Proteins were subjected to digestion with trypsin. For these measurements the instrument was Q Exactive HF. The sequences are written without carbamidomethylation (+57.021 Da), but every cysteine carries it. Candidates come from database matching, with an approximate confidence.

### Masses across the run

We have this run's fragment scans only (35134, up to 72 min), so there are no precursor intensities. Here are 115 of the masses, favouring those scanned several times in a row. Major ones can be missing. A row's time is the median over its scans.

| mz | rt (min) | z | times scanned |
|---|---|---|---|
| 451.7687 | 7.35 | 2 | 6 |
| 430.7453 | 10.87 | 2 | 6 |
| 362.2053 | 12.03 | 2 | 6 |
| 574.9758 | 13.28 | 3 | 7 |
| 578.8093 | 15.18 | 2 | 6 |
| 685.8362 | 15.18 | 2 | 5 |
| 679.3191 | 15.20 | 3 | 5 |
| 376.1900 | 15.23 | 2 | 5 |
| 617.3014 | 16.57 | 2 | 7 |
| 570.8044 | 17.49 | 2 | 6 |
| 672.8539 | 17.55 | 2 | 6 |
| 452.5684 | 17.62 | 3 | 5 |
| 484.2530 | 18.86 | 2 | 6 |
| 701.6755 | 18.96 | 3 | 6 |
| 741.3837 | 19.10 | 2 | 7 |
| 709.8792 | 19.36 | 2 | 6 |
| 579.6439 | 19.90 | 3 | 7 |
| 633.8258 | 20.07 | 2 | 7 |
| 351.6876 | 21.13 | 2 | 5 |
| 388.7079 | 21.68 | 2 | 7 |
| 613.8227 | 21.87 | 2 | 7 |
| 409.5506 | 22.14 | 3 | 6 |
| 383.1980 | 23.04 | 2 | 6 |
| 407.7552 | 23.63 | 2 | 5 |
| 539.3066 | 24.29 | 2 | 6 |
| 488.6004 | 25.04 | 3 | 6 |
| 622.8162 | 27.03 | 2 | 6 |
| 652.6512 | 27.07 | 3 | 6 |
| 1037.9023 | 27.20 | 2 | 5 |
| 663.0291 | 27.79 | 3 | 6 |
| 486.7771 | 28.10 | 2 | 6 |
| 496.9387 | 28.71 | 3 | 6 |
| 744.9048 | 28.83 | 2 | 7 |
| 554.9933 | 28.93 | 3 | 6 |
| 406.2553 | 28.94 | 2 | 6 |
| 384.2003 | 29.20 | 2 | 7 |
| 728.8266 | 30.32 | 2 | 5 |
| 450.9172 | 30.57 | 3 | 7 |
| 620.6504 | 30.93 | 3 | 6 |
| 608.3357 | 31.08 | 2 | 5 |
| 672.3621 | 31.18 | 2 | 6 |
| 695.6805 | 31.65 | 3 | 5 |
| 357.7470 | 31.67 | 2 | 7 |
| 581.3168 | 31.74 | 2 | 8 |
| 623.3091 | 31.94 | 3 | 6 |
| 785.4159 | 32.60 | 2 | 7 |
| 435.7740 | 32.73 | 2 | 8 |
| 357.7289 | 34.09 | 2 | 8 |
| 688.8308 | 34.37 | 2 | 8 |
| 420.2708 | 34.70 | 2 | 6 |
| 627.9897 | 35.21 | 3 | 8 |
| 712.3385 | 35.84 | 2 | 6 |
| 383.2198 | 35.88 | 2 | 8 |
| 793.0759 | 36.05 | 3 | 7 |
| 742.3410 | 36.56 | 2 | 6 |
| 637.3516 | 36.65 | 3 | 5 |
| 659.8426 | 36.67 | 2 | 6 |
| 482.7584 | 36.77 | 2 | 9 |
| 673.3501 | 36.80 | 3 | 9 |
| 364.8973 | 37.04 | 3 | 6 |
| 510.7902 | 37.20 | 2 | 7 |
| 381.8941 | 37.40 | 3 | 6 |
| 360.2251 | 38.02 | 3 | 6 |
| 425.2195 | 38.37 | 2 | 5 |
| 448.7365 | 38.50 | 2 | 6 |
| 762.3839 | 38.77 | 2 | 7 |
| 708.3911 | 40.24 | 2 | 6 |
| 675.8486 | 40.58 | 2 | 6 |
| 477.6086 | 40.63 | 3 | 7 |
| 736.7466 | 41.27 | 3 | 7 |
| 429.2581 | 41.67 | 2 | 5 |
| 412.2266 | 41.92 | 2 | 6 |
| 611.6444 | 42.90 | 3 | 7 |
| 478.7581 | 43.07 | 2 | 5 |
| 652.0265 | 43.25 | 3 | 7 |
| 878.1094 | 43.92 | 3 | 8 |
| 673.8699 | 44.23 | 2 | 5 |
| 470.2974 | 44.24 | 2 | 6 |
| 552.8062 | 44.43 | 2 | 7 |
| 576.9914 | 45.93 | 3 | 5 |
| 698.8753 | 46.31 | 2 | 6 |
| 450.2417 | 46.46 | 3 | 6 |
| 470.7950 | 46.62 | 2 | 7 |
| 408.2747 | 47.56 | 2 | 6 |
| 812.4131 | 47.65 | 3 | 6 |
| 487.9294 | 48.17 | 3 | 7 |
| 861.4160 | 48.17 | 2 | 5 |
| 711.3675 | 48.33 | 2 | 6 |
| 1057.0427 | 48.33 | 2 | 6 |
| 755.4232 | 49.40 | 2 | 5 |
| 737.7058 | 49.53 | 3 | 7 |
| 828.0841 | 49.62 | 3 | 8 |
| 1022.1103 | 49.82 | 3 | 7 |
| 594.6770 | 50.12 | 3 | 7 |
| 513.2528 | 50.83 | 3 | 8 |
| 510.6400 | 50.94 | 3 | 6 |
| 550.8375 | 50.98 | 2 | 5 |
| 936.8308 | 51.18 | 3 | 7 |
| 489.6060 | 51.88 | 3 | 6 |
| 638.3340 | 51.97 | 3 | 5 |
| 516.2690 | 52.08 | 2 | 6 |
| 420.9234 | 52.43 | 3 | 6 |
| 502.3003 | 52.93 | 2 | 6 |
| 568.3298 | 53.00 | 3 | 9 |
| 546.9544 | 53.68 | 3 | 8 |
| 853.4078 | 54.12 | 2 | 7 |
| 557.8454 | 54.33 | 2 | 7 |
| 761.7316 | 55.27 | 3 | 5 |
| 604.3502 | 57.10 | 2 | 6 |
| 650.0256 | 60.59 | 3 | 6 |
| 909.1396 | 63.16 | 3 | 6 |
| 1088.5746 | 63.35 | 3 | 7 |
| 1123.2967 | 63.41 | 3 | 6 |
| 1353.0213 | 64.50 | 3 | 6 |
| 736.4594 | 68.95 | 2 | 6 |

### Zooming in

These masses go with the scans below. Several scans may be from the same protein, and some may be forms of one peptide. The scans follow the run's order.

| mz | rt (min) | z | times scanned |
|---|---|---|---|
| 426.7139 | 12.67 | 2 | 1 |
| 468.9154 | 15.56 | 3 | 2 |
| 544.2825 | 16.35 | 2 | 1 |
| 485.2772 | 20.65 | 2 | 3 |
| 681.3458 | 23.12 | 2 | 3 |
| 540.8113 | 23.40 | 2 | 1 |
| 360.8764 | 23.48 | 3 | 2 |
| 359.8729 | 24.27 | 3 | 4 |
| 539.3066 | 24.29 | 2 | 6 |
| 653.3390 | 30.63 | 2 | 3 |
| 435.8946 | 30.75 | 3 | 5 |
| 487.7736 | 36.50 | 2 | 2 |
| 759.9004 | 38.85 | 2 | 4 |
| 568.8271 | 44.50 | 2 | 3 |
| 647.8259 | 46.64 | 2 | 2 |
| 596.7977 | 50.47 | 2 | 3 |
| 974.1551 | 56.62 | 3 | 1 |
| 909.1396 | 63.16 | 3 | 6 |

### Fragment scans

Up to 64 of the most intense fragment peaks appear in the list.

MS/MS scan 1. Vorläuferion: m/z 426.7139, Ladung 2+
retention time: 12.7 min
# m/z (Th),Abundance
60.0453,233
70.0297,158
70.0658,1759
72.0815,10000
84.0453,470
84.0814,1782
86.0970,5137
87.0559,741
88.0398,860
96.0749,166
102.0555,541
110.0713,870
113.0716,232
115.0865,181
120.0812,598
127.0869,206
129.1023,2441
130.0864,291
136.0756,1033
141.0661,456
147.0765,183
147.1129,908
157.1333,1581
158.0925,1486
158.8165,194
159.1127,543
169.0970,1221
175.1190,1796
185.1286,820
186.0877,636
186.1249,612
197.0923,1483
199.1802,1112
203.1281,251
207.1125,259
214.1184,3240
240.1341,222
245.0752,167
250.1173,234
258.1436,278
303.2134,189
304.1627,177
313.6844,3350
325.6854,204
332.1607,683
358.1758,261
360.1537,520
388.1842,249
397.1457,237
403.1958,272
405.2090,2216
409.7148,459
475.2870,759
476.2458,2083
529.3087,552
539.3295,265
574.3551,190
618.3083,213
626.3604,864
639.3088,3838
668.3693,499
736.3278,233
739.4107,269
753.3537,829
Likeliest peptide: VNYATER
Match confidence: 99%
Runners-up: -
Matched peaks: y1 at 175.1190; y2 at 304.1627; y3 at 405.2090; y4 at 476.2458; y5 at 639.3088; y6 at 753.3537; b2 at 214.1184; y1-NH3 at 158.0925; y3-NH3 at 388.1842; y6-NH3 at 736.3278; b2-NH3 at 197.0923; b3-NH3 at 360.1537; a2 at 186.1249; imm(V) at 72.0815; imm(E-H2O) at 84.0453; imm(N) at 87.0559; imm(E) at 102.0555; imm(Y) at 136.0756

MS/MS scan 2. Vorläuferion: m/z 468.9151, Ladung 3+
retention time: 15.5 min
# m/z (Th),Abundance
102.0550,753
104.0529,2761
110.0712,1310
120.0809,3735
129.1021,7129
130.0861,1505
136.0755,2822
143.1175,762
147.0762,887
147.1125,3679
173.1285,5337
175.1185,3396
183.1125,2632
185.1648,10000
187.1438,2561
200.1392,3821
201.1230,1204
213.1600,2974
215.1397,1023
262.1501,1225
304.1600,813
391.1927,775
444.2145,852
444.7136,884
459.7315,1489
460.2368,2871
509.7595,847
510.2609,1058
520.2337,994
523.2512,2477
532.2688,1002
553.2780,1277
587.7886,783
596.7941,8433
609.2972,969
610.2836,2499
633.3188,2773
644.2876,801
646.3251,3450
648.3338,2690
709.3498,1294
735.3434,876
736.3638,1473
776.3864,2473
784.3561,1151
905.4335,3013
Likeliest peptide: IVSSIEQKEESR
Match confidence: 99%
Runners-up: -
Matched peaks: y1 at 175.1185; y2 at 262.1501; y3 at 391.1927; y4 at 520.2337; y5 at 648.3338; y6 at 776.3864; y7 at 905.4335; y8^2 at 509.7595; y9^2 at 553.2780; y10^2 at 596.7941; y11^2 at 646.3251; b2 at 213.1600; y7-H2O^2 at 444.2145; y10-H2O^2 at 587.7886; a2 at 185.1648; SI-CO internal at 173.1285; SI-H2O internal at 183.1125; SI internal at 201.1230; imm(E) at 102.0550; y7-H2O^2 isotope at 444.7136; y8^2 isotope at 510.2609

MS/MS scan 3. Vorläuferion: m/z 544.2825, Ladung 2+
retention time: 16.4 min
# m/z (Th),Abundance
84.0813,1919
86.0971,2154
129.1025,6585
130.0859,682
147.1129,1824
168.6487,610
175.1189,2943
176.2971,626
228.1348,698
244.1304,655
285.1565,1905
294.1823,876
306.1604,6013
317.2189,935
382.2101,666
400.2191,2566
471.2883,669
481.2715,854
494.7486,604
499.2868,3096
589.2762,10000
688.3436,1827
Likeliest peptide: VGDKVPADMR
Match confidence: 99%
Runners-up: -
Matched peaks: y1 at 175.1189; y2 at 306.1604; y5 at 589.2762; y6 at 688.3436; y9^2 at 494.7486; b4 at 400.2191; b5 at 499.2868; b4-H2O at 382.2101; a2 at 129.1025; a3 at 244.1304; imm(K-NH3) at 84.0813

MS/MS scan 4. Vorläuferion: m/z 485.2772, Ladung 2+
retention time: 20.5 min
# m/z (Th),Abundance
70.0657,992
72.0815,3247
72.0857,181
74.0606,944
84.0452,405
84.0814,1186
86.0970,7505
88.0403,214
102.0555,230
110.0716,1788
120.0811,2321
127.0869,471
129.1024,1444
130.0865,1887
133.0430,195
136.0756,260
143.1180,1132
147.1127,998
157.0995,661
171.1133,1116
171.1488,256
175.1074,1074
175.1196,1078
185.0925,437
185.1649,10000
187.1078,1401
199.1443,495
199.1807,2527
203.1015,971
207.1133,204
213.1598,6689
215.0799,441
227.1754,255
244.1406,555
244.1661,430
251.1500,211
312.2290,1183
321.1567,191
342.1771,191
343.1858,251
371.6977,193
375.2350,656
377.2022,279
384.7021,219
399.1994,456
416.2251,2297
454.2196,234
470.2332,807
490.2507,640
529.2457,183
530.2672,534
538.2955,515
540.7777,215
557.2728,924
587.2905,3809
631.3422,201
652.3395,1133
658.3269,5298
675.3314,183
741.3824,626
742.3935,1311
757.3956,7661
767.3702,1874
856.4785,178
Likeliest peptide: unknown

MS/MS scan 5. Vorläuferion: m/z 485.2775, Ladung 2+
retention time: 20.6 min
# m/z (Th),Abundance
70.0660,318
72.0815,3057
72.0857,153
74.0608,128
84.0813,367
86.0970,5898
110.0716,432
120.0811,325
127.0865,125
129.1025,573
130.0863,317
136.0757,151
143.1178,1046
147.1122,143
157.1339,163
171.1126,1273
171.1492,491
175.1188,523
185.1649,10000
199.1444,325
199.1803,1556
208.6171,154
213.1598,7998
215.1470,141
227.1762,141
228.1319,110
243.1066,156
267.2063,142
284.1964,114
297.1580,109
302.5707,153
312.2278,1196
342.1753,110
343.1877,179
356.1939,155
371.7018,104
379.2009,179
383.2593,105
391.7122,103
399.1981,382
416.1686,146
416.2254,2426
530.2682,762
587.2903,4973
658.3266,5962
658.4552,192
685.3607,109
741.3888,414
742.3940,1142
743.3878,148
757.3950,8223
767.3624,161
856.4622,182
Likeliest peptide: no reliable match

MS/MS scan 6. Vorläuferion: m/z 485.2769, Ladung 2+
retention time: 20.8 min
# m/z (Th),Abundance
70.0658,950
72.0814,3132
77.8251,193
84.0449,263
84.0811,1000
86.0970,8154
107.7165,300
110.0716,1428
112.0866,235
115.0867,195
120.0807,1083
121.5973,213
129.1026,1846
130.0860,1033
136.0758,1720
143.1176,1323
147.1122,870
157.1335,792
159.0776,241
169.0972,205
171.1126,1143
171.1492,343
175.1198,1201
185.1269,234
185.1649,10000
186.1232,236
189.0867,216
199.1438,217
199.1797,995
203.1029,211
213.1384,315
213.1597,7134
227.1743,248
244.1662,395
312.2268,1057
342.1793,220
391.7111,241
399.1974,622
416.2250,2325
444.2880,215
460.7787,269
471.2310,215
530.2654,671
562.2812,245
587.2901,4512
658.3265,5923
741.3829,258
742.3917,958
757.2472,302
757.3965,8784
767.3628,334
Likeliest peptide: no reliable match

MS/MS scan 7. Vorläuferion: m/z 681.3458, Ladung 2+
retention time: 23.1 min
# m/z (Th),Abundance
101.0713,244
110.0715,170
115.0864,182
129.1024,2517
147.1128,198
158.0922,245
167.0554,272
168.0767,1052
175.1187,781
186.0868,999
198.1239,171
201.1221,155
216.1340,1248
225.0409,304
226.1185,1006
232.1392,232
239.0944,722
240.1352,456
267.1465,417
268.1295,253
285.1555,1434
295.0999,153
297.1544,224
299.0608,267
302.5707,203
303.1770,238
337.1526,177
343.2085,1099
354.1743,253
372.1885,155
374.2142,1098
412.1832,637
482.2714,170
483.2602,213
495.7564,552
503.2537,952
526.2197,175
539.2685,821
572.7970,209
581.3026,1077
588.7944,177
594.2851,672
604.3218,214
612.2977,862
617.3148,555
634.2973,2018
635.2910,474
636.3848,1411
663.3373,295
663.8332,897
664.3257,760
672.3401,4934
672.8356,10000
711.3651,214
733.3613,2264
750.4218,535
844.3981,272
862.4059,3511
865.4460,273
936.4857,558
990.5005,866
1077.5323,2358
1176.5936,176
Likeliest peptide: QGVSKEVMEAAGR
Match confidence: 99%
Runners-up: -
Matched peaks: y1 at 175.1187; y2 at 232.1392; y3 at 303.1770; y4 at 374.2142; y5 at 503.2537; y6 at 634.2973; y7 at 733.3613; y8 at 862.4059; y9 at 990.5005; y9^2 at 495.7564; y10 at 1077.5323; y10^2 at 539.2685; y11 at 1176.5936; y11^2 at 588.7944; y12^2 at 617.3148; b2 at 186.0868; b3 at 285.1555; b4 at 372.1885; b12^2 at 594.2851; y8-H2O at 844.3981; b2-H2O at 168.0767; b3-H2O at 267.1465; b3-NH3 at 268.1295; b4-H2O at 354.1743; b5-H2O at 482.2714; b5-NH3 at 483.2602; b6-NH3 at 612.2977; b7-NH3 at 711.3651; a1 at 101.0713; a2 at 158.0922; parent-H2O^2 at 672.3401; parent-NH3^2 at 672.8356; SK-H2O internal at 198.1239; SK internal at 216.1340

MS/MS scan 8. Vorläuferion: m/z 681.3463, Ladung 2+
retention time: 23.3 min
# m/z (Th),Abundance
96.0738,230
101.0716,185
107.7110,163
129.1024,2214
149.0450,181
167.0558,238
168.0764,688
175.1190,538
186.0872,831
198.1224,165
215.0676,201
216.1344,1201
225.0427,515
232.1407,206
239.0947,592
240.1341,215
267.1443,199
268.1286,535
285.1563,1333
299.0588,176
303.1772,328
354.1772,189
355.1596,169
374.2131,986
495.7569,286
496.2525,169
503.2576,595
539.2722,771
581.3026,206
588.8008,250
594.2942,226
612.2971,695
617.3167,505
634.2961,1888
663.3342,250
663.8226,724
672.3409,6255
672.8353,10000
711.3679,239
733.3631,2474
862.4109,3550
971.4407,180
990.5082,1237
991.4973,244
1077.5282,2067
Same precursor as scan 7 and at about the same time. The peaks in common include that scan's y7, y8, y9, y9^2, y10, y10^2, y11^2 and y12^2.
Likeliest peptide: QGVSKEVMEAAGR
Match confidence: 99%
Runners-up: -
Matched peaks: y1 at 175.1190; y2 at 232.1407; y3 at 303.1772; y4 at 374.2131; y5 at 503.2576; y6 at 634.2961; y7 at 733.3631; y8 at 862.4109; y9 at 990.5082; y9^2 at 495.7569; y10 at 1077.5282; y10^2 at 539.2722; y11^2 at 588.8008; y12^2 at 617.3167; b2 at 186.0872; b3 at 285.1563; b12^2 at 594.2942; b2-H2O at 168.0764; b3-H2O at 267.1443; b3-NH3 at 268.1286; b4-H2O at 354.1772; b4-NH3 at 355.1596; b6-NH3 at 612.2971; b7-NH3 at 711.3679; b9-NH3 at 971.4407; a1 at 101.0716; parent-H2O^2 at 672.3409; parent-NH3^2 at 672.8353; SK-H2O internal at 198.1224; SK internal at 216.1344

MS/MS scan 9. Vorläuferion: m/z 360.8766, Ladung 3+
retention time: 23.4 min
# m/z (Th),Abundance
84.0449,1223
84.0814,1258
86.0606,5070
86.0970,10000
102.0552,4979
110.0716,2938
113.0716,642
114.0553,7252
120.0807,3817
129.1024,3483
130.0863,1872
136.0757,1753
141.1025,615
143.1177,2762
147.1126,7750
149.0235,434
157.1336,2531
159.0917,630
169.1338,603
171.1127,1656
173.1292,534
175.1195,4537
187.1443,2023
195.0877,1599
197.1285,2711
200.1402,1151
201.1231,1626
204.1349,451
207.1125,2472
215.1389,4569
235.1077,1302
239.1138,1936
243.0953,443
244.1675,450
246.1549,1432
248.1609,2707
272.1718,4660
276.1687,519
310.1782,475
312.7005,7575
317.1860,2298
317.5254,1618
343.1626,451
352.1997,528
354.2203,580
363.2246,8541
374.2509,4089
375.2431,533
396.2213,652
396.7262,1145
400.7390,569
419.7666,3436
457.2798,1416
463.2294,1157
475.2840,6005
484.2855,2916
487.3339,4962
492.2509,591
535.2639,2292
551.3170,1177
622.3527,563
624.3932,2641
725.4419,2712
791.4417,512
Likeliest peptide: (ac)-AEITHIKAR
Match confidence: 99%
Runners-up: -
Matched peaks: y1 at 175.1195; y2 at 246.1549; y3 at 374.2509; y4 at 487.3339; y4^2 at 244.1675; y5 at 624.3932; y5^2 at 312.7005; y6 at 725.4419; y6^2 at 363.2246; y7^2 at 419.7666; y8^2 at 484.2855; b1 at 114.0553; b2 at 243.0953; y6-H2O^2 at 354.2203; y8-H2O^2 at 475.2840; a1 at 86.0606; IT-CO internal at 187.1443; IT-H2O internal at 197.1285; KA internal at 200.1402; IT internal at 215.1389; TH internal at 239.1138; ITH internal at 352.1997; imm(E-H2O) at 84.0449; imm(K-NH3) at 84.0814; imm(L/I) at 86.0970; imm(E) at 102.0552; imm(H) at 110.0716

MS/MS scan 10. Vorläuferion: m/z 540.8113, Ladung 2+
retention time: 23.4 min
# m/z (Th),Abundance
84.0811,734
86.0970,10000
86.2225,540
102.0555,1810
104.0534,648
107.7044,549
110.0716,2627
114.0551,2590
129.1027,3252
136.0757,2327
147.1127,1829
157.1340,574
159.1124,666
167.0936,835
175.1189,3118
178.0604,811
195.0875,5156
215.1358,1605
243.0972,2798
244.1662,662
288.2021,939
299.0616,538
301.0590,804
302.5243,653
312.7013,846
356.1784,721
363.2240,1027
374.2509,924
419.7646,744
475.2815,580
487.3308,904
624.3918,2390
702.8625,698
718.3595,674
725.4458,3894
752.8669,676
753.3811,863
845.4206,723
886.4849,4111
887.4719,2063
The same neutral mass as scan 9, at another charge and at about the same time. Recurring here: that scan's y1, y3, y4, y5, y5^2, y6, y6^2 and y7^2.
Likeliest peptide: (ac)-AEITHIKAR
Match confidence: 99%
Runners-up: -
Matched peaks: y1 at 175.1189; y3 at 374.2509; y4 at 487.3308; y5 at 624.3918; y5^2 at 312.7013; y6 at 725.4458; y6^2 at 363.2240; y7^2 at 419.7646; b1 at 114.0551; b2 at 243.0972; b3 at 356.1784; y8-H2O^2 at 475.2815; imm(K-NH3) at 84.0811; imm(L/I) at 86.0970; imm(E) at 102.0555; imm(H) at 110.0716

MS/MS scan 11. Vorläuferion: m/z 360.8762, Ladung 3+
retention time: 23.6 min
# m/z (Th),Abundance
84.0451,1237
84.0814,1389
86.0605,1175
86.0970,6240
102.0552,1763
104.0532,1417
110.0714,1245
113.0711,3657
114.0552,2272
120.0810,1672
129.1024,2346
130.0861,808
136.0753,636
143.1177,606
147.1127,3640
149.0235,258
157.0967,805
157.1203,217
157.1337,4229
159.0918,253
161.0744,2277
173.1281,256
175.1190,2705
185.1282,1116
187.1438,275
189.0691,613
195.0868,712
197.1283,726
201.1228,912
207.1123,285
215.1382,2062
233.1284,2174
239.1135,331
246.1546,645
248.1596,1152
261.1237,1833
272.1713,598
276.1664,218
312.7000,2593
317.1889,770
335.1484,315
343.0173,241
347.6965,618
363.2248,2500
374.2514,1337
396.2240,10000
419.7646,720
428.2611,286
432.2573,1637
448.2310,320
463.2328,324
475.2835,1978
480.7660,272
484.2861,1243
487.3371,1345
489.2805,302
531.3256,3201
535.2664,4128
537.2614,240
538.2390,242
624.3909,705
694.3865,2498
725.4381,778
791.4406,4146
The same precursor as scan 9 and at about the same time. Recurring here: scan 9's y3, y4, y5, y5^2, y6, y6^2, y7^2 and y8^2.
Likeliest peptide: (ac)-AEITHIKAR
Match confidence: 99%
Runners-up: -
Matched peaks: y1 at 175.1190; y2 at 246.1546; y3 at 374.2514; y4 at 487.3371; y5 at 624.3909; y5^2 at 312.7000; y6 at 725.4381; y6^2 at 363.2248; y7^2 at 419.7646; y8^2 at 484.2861; b1 at 114.0552; y8-H2O^2 at 475.2835; a1 at 86.0605; imm(E-H2O) at 84.0451; imm(K-NH3) at 84.0814; imm(L/I) at 86.0970; imm(E) at 102.0552; imm(H) at 110.0714
Likely also present: VGMPYVKER (3+), giving b2 at 157.0967; y3 at 432.2573; y4 at 531.3256; y5 at 694.3865; y6 at 791.4406

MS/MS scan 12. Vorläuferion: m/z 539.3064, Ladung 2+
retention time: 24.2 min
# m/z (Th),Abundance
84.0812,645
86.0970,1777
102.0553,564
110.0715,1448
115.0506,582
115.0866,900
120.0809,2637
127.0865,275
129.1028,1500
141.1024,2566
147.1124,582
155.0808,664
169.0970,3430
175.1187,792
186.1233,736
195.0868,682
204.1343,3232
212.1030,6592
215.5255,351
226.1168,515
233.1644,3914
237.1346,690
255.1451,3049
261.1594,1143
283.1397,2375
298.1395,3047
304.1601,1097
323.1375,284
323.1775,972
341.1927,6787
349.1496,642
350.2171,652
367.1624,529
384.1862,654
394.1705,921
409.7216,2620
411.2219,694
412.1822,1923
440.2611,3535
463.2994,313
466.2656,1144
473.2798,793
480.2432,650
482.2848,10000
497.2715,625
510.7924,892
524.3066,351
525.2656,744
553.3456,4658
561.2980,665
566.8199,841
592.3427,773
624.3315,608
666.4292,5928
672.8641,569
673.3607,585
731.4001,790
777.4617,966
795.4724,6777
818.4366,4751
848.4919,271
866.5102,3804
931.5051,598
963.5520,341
Likeliest peptide: GGPAEIIVHGK
Match confidence: 99%
Runners-up: -
Matched peaks: y1 at 147.1124; y2 at 204.1343; y3 at 341.1927; y4 at 440.2611; y5 at 553.3456; y6 at 666.4292; y7 at 795.4724; y8 at 866.5102; y9^2 at 482.2848; y10^2 at 510.7924; b2 at 115.0506; b3 at 212.1030; b4 at 283.1397; b5 at 412.1822; b6 at 525.2656; b10 at 931.5051; y1-H2O at 129.1028; y2-H2O at 186.1233; y7-H2O at 777.4617; y8-H2O at 848.4919; y9-H2O^2 at 473.2798; b5-H2O at 394.1705; a4 at 255.1451; a5 at 384.1862; a6 at 497.2715; GP-CO internal at 127.0865; PA-CO internal at 141.1024; GP internal at 155.0808; PA internal at 169.0970; HG internal at 195.0868; GPA internal at 226.1168; VH internal at 237.1346; PAE internal at 298.1395; IVH internal at 350.2171; PAEI internal at 411.2219; IIVH internal at 463.2994; PAEII internal at 524.3066; imm(K-NH3) at 84.0812; imm(L/I) at 86.0970; imm(E) at 102.0553; imm(H) at 110.0715

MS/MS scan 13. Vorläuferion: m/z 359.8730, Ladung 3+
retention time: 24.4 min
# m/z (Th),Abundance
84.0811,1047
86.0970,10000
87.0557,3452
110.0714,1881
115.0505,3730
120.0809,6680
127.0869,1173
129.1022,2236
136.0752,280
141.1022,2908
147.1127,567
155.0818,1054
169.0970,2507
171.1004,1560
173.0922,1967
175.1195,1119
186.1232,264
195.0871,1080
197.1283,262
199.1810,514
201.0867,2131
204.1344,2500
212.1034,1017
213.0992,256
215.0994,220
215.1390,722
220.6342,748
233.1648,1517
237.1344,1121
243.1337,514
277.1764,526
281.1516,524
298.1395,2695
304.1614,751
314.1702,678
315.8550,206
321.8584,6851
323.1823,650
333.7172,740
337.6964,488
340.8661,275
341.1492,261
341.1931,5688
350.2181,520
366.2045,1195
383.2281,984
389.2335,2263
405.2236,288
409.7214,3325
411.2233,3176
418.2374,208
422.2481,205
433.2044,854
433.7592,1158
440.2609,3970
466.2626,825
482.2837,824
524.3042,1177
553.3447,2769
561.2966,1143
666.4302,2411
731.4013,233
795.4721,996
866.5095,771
Same neutral mass as scan 12, at another charge and at about the same time. Shared peaks include that scan's y2, y3, y4, y5, y6, y7, y8 and y9^2.
Likeliest peptide: GGPAEIIVHGK
Match confidence: 99%
Runners-up: -
Matched peaks: y1 at 147.1127; y2 at 204.1344; y3 at 341.1931; y3^2 at 171.1004; y4 at 440.2609; y4^2 at 220.6342; y5 at 553.3447; y5^2 at 277.1764; y6 at 666.4302; y6^2 at 333.7172; y7 at 795.4721; y8 at 866.5095; y8^2 at 433.7592; y9^2 at 482.2837; y9^3 at 321.8584; y10^3 at 340.8661; b2 at 115.0505; b3 at 212.1034; y1-H2O at 129.1022; y2-H2O at 186.1232; y3-H2O at 323.1823; y4-H2O at 422.2481; y7-H2O^2 at 389.2335; a2 at 87.0557; GP-CO internal at 127.0869; PA-CO internal at 141.1022; GP internal at 155.0818; PA internal at 169.0970; AE-CO internal at 173.0922; HG internal at 195.0871; AE internal at 201.0867; EI-CO internal at 215.1390; VH internal at 237.1344; EI internal at 243.1337; PAE internal at 298.1395; AEI internal at 314.1702; IVH internal at 350.2181; PAEI internal at 411.2233; PAEII internal at 524.3042; imm(K-NH3) at 84.0811; imm(L/I) at 86.0970; imm(H) at 110.0714

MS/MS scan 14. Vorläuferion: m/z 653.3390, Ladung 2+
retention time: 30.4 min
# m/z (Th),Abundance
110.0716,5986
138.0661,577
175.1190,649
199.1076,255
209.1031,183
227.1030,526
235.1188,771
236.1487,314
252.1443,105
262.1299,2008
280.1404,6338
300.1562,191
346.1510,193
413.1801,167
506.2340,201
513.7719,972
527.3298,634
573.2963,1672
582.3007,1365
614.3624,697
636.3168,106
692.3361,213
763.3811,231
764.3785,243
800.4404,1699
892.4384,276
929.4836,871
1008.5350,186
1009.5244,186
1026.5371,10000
Likeliest peptide: AAHPEWSPAAIR
Match confidence: 99%
Runners-up: -
Matched peaks: y1 at 175.1190; y5 at 527.3298; y6 at 614.3624; y7 at 800.4404; y8 at 929.4836; y9 at 1026.5371; y9^2 at 513.7719; y10^2 at 582.3007; b3 at 280.1404; b5 at 506.2340; y9-H2O at 1008.5350; y10-H2O^2 at 573.2963; b3-H2O at 262.1299; a3 at 252.1443; PE-CO internal at 199.1076; AH internal at 209.1031; PE internal at 227.1030; HP internal at 235.1188; PEW internal at 413.1801; imm(H) at 110.0716

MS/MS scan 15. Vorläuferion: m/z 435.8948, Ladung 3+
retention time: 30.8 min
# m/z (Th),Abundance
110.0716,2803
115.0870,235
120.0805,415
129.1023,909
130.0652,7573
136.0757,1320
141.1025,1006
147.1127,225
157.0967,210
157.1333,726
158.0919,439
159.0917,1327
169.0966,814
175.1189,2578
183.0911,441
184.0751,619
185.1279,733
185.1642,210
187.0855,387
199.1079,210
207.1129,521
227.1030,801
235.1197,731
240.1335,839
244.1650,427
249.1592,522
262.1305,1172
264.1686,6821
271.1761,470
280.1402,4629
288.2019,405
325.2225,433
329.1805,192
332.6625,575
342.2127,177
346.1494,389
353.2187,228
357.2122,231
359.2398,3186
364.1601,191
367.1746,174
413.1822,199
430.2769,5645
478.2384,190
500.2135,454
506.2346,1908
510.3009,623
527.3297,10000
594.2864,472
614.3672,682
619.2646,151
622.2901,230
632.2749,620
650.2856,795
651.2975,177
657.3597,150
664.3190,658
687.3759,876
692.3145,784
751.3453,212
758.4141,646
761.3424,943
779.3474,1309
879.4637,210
Same neutral mass as scan 14, at another charge and at about the same time. The peaks in common include that scan's b3, b5, y1, y5 and y6.
Likeliest peptide: AAHPEWSPAAIR
Match confidence: 99%
Runners-up: -
Matched peaks: y1 at 175.1189; y2 at 288.2019; y3 at 359.2398; y4 at 430.2769; y5 at 527.3297; y5^2 at 264.1686; y6 at 614.3672; b3 at 280.1402; b5 at 506.2346; b6 at 692.3145; b7 at 779.3474; y1-NH3 at 158.0919; y2-NH3 at 271.1761; y3-NH3 at 342.2127; y5-NH3 at 510.3009; b3-H2O at 262.1305; b7-H2O at 761.3424; a2 at 115.0870; a5 at 478.2384; a6 at 664.3190; PA-CO internal at 141.1025; AI-CO internal at 157.1333; PA internal at 169.0966; AI internal at 185.1279; PE-CO internal at 199.1079; PE internal at 227.1030; HP internal at 235.1197; PAA internal at 240.1335; HPE-H2O internal at 346.1494; PAAI internal at 353.2187; HPE internal at 364.1601; PEW internal at 413.1822; PEWS internal at 500.2135; imm(H) at 110.0716; imm(W) at 159.0917

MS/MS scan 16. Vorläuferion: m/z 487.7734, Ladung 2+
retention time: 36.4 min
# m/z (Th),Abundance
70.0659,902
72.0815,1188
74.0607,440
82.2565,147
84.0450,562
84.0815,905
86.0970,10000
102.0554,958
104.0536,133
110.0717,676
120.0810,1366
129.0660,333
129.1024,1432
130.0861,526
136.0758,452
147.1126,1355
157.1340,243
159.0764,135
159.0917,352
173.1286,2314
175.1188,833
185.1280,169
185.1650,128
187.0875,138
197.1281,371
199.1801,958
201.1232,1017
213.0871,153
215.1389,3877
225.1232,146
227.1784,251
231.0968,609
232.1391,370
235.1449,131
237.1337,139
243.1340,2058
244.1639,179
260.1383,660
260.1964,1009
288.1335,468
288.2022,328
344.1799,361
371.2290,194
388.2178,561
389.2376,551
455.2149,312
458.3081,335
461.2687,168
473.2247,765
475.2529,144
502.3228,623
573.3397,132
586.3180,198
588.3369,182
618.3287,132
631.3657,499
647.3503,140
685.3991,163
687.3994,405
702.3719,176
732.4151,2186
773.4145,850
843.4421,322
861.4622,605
Likeliest peptide: none found

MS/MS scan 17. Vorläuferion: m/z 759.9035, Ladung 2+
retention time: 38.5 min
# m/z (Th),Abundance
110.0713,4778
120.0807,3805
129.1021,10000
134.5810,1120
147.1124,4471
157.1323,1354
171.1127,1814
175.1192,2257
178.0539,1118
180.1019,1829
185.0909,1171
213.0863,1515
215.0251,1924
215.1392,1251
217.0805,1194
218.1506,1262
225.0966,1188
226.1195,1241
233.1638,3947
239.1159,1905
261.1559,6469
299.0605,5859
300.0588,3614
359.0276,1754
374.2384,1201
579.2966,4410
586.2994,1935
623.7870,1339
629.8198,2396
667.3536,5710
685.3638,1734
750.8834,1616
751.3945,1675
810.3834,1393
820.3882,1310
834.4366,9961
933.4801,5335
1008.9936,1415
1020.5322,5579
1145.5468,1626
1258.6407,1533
Likeliest peptide: FITHSVPFSEINK
Match confidence: 99%
Runners-up: -
Matched peaks: y1 at 147.1124; y3 at 374.2384; y7 at 834.4366; y9 at 1020.5322; y10^2 at 579.2966; b2 at 261.1559; b5 at 586.2994; b6 at 685.3638; b10 at 1145.5468; b11 at 1258.6407; b11^2 at 629.8198; y1-H2O at 129.1021; b6-H2O at 667.3536; a2 at 233.1638; parent-H2O^2 at 750.8834; parent-NH3^2 at 751.3945; IT internal at 215.1392; SE internal at 217.0805; HS internal at 225.0966; imm(H) at 110.0713; imm(F) at 120.0807

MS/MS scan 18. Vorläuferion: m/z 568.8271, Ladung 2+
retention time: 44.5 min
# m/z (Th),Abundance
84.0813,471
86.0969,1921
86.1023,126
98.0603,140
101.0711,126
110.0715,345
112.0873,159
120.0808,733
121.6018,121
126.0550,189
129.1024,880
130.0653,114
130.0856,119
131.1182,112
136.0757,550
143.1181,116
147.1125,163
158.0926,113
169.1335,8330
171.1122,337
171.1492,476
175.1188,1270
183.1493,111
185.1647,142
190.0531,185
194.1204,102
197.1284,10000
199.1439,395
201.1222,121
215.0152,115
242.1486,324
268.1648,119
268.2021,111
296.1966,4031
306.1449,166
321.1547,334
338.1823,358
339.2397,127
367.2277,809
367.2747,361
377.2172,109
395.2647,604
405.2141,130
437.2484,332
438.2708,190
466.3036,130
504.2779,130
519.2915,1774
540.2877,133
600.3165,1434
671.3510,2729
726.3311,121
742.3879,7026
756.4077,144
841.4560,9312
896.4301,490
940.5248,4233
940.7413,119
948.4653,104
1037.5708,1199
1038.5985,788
Likeliest peptide: VPVVAAYVYR
Match confidence: 99%
Runners-up: -
Matched peaks: y1 at 175.1188; y2 at 338.1823; y3 at 437.2484; y4 at 600.3165; y5 at 671.3510; y6 at 742.3879; y7 at 841.4560; y8 at 940.5248; y9 at 1037.5708; y9^2 at 519.2915; b2 at 197.1284; b3 at 296.1966; b4 at 395.2647; b5 at 466.3036; y1-NH3 at 158.0926; y2-NH3 at 321.1547; a2 at 169.1335; a3 at 268.2021; VA-CO internal at 143.1181; VA internal at 171.1122; VV-CO internal at 171.1492; VV internal at 199.1439; VAA internal at 242.1486; AAY internal at 306.1449; VAAY internal at 405.2141; PVVAA internal at 438.2708; imm(R-NH3) at 112.0873; imm(Y) at 136.0757

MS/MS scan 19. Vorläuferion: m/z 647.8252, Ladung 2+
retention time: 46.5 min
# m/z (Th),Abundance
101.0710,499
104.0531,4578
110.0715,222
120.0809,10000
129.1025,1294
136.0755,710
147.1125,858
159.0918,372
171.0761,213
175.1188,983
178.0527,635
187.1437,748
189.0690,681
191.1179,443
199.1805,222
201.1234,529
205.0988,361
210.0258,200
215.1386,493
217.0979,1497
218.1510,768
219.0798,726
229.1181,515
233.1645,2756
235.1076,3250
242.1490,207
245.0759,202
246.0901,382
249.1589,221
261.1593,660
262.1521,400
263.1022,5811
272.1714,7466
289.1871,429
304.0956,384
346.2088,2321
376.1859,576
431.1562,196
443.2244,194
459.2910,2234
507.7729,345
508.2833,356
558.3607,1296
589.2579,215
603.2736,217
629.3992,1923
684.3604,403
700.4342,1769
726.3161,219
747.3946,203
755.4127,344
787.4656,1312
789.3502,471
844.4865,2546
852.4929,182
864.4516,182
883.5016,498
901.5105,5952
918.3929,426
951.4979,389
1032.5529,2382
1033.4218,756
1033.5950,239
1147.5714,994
Likeliest peptide: FDMGGSAAVLGAAK
Match confidence: 99%
Runners-up: -
Matched peaks: y1 at 147.1125; y2 at 218.1510; y3 at 289.1871; y4 at 346.2088; y5 at 459.2910; y6 at 558.3607; y7 at 629.3992; y8 at 700.4342; y9 at 787.4656; y10 at 844.4865; y11 at 901.5105; y12 at 1032.5529; y13 at 1147.5714; b2 at 263.1022; y1-H2O at 129.1025; y2-NH3 at 201.1234; y11-H2O at 883.5016; y12-H2O^2 at 507.7729; a2 at 235.1076; MG internal at 189.0690; AAV internal at 242.1490; MGG internal at 246.0901; DMG internal at 304.0956; imm(M) at 104.0531; imm(F) at 120.0809

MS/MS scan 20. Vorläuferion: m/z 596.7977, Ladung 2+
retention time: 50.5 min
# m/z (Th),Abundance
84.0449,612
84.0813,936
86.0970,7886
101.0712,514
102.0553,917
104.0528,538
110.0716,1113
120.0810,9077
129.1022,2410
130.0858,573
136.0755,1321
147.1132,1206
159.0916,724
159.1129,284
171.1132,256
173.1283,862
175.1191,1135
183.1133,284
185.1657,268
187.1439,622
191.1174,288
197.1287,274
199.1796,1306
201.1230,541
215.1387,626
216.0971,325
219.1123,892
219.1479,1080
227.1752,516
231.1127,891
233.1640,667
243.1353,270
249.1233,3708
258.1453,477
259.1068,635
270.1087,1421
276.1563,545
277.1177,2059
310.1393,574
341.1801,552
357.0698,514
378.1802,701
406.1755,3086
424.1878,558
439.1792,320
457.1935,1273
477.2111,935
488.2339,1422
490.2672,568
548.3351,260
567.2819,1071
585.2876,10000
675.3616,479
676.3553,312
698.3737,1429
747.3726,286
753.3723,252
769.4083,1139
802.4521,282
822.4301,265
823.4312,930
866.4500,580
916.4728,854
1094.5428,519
Likeliest peptide: unknown

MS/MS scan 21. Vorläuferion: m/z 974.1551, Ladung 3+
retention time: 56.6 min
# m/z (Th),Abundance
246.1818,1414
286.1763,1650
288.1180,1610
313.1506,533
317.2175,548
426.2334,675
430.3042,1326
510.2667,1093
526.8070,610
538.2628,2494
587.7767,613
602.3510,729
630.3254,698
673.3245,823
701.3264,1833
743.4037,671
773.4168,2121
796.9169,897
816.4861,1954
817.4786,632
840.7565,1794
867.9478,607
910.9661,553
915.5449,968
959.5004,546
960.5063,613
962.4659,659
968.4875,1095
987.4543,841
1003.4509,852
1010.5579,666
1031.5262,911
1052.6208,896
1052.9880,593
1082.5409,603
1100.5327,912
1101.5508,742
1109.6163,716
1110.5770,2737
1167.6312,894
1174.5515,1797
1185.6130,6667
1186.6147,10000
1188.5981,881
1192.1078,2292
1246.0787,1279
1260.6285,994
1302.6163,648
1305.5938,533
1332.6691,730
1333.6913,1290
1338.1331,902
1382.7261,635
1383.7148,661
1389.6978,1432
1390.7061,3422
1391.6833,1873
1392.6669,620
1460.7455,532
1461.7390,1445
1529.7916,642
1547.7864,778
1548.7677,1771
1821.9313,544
Likeliest peptide: GIDIERVNIVINYDMPDSADTYLHR selected as M+1
Match confidence: 60%
Runners-up: -
Matched peaks: y8 at 962.4659; y10 at 1174.5515; y10^2 at 587.7767; y11 at 1305.5938; b9 at 1010.5579; b10 at 1109.6163; y17-NH3^2 at 1003.4509

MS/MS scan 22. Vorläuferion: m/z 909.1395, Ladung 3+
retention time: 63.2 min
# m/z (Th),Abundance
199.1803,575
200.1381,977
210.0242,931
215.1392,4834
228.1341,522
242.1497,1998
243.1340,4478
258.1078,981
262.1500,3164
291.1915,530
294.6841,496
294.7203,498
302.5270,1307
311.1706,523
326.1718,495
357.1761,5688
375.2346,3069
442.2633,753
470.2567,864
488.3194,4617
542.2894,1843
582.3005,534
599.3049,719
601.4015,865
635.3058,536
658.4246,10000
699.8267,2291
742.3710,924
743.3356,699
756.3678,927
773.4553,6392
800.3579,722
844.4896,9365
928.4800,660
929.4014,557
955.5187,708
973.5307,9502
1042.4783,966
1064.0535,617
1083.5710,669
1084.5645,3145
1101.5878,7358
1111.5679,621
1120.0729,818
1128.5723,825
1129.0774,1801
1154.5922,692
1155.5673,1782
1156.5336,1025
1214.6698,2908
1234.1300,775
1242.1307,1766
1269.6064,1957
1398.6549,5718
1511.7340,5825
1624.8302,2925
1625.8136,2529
Likeliest peptide: unknown

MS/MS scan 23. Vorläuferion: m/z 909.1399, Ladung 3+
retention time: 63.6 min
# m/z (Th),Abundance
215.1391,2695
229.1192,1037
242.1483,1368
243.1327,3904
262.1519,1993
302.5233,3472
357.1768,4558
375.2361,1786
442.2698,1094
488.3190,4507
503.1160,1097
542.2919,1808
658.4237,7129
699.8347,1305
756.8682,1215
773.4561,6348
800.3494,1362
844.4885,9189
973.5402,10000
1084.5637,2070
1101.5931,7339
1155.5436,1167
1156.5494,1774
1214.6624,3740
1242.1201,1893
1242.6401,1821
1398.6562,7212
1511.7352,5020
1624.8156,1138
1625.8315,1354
Likeliest peptide: IENVEGLTHFD(me)EILQEADGIILSR
Match confidence: 50%
Runners-up: IENVEGLTHFDE(me)ILQEADGIILSR 20%; IENVE(me)GLTHFDEILQEADGIILSR 20%
Matched peaks, taking the likeliest candidate: y2 at 262.1519; y3 at 375.2361; y4 at 488.3190; y6 at 658.4237; y7 at 773.4561; y8 at 844.4885; y9 at 973.5402; y10 at 1101.5931; y11 at 1214.6624; y22^2 at 1242.1201; b2 at 243.1327; b3 at 357.1768; b12 at 1398.6562; b12^2 at 699.8347; b13 at 1511.7352; b14 at 1624.8156; y10-NH3 at 1084.5637; y10-H2O^2 at 542.2919; a2 at 215.1391; VE internal at 229.1192; LQ internal at 242.1483; b14 isotope at 1625.8315

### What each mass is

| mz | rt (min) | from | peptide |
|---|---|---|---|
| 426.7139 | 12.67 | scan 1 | VNYATER |
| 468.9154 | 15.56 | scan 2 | IVSSIEQKEESR |
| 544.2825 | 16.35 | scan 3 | VGDKVPADMR |
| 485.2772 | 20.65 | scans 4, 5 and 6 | unknown |
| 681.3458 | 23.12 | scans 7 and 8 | QGVSKEVMEAAGR |
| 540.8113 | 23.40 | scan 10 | (ac)-AEITHIKAR |
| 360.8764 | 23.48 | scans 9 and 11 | (ac)-AEITHIKAR |
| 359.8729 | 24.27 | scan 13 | GGPAEIIVHGK |
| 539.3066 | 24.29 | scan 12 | GGPAEIIVHGK |
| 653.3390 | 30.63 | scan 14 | AAHPEWSPAAIR |
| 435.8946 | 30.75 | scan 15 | AAHPEWSPAAIR |
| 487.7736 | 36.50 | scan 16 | unknown |
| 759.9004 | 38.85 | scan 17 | FITHSVPFSEINK |
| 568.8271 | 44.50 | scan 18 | VPVVAAYVYR |
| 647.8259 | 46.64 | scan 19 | FDMGGSAAVLGAAK |
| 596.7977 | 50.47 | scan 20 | unknown |
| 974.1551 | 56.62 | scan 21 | GIDIERVNIVINYDMPDSADTYLHR selected as M+1 (uncertain) |
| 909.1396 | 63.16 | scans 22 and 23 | IENVEGLTHFD(me)EILQEADGIILSR (site uncertain) |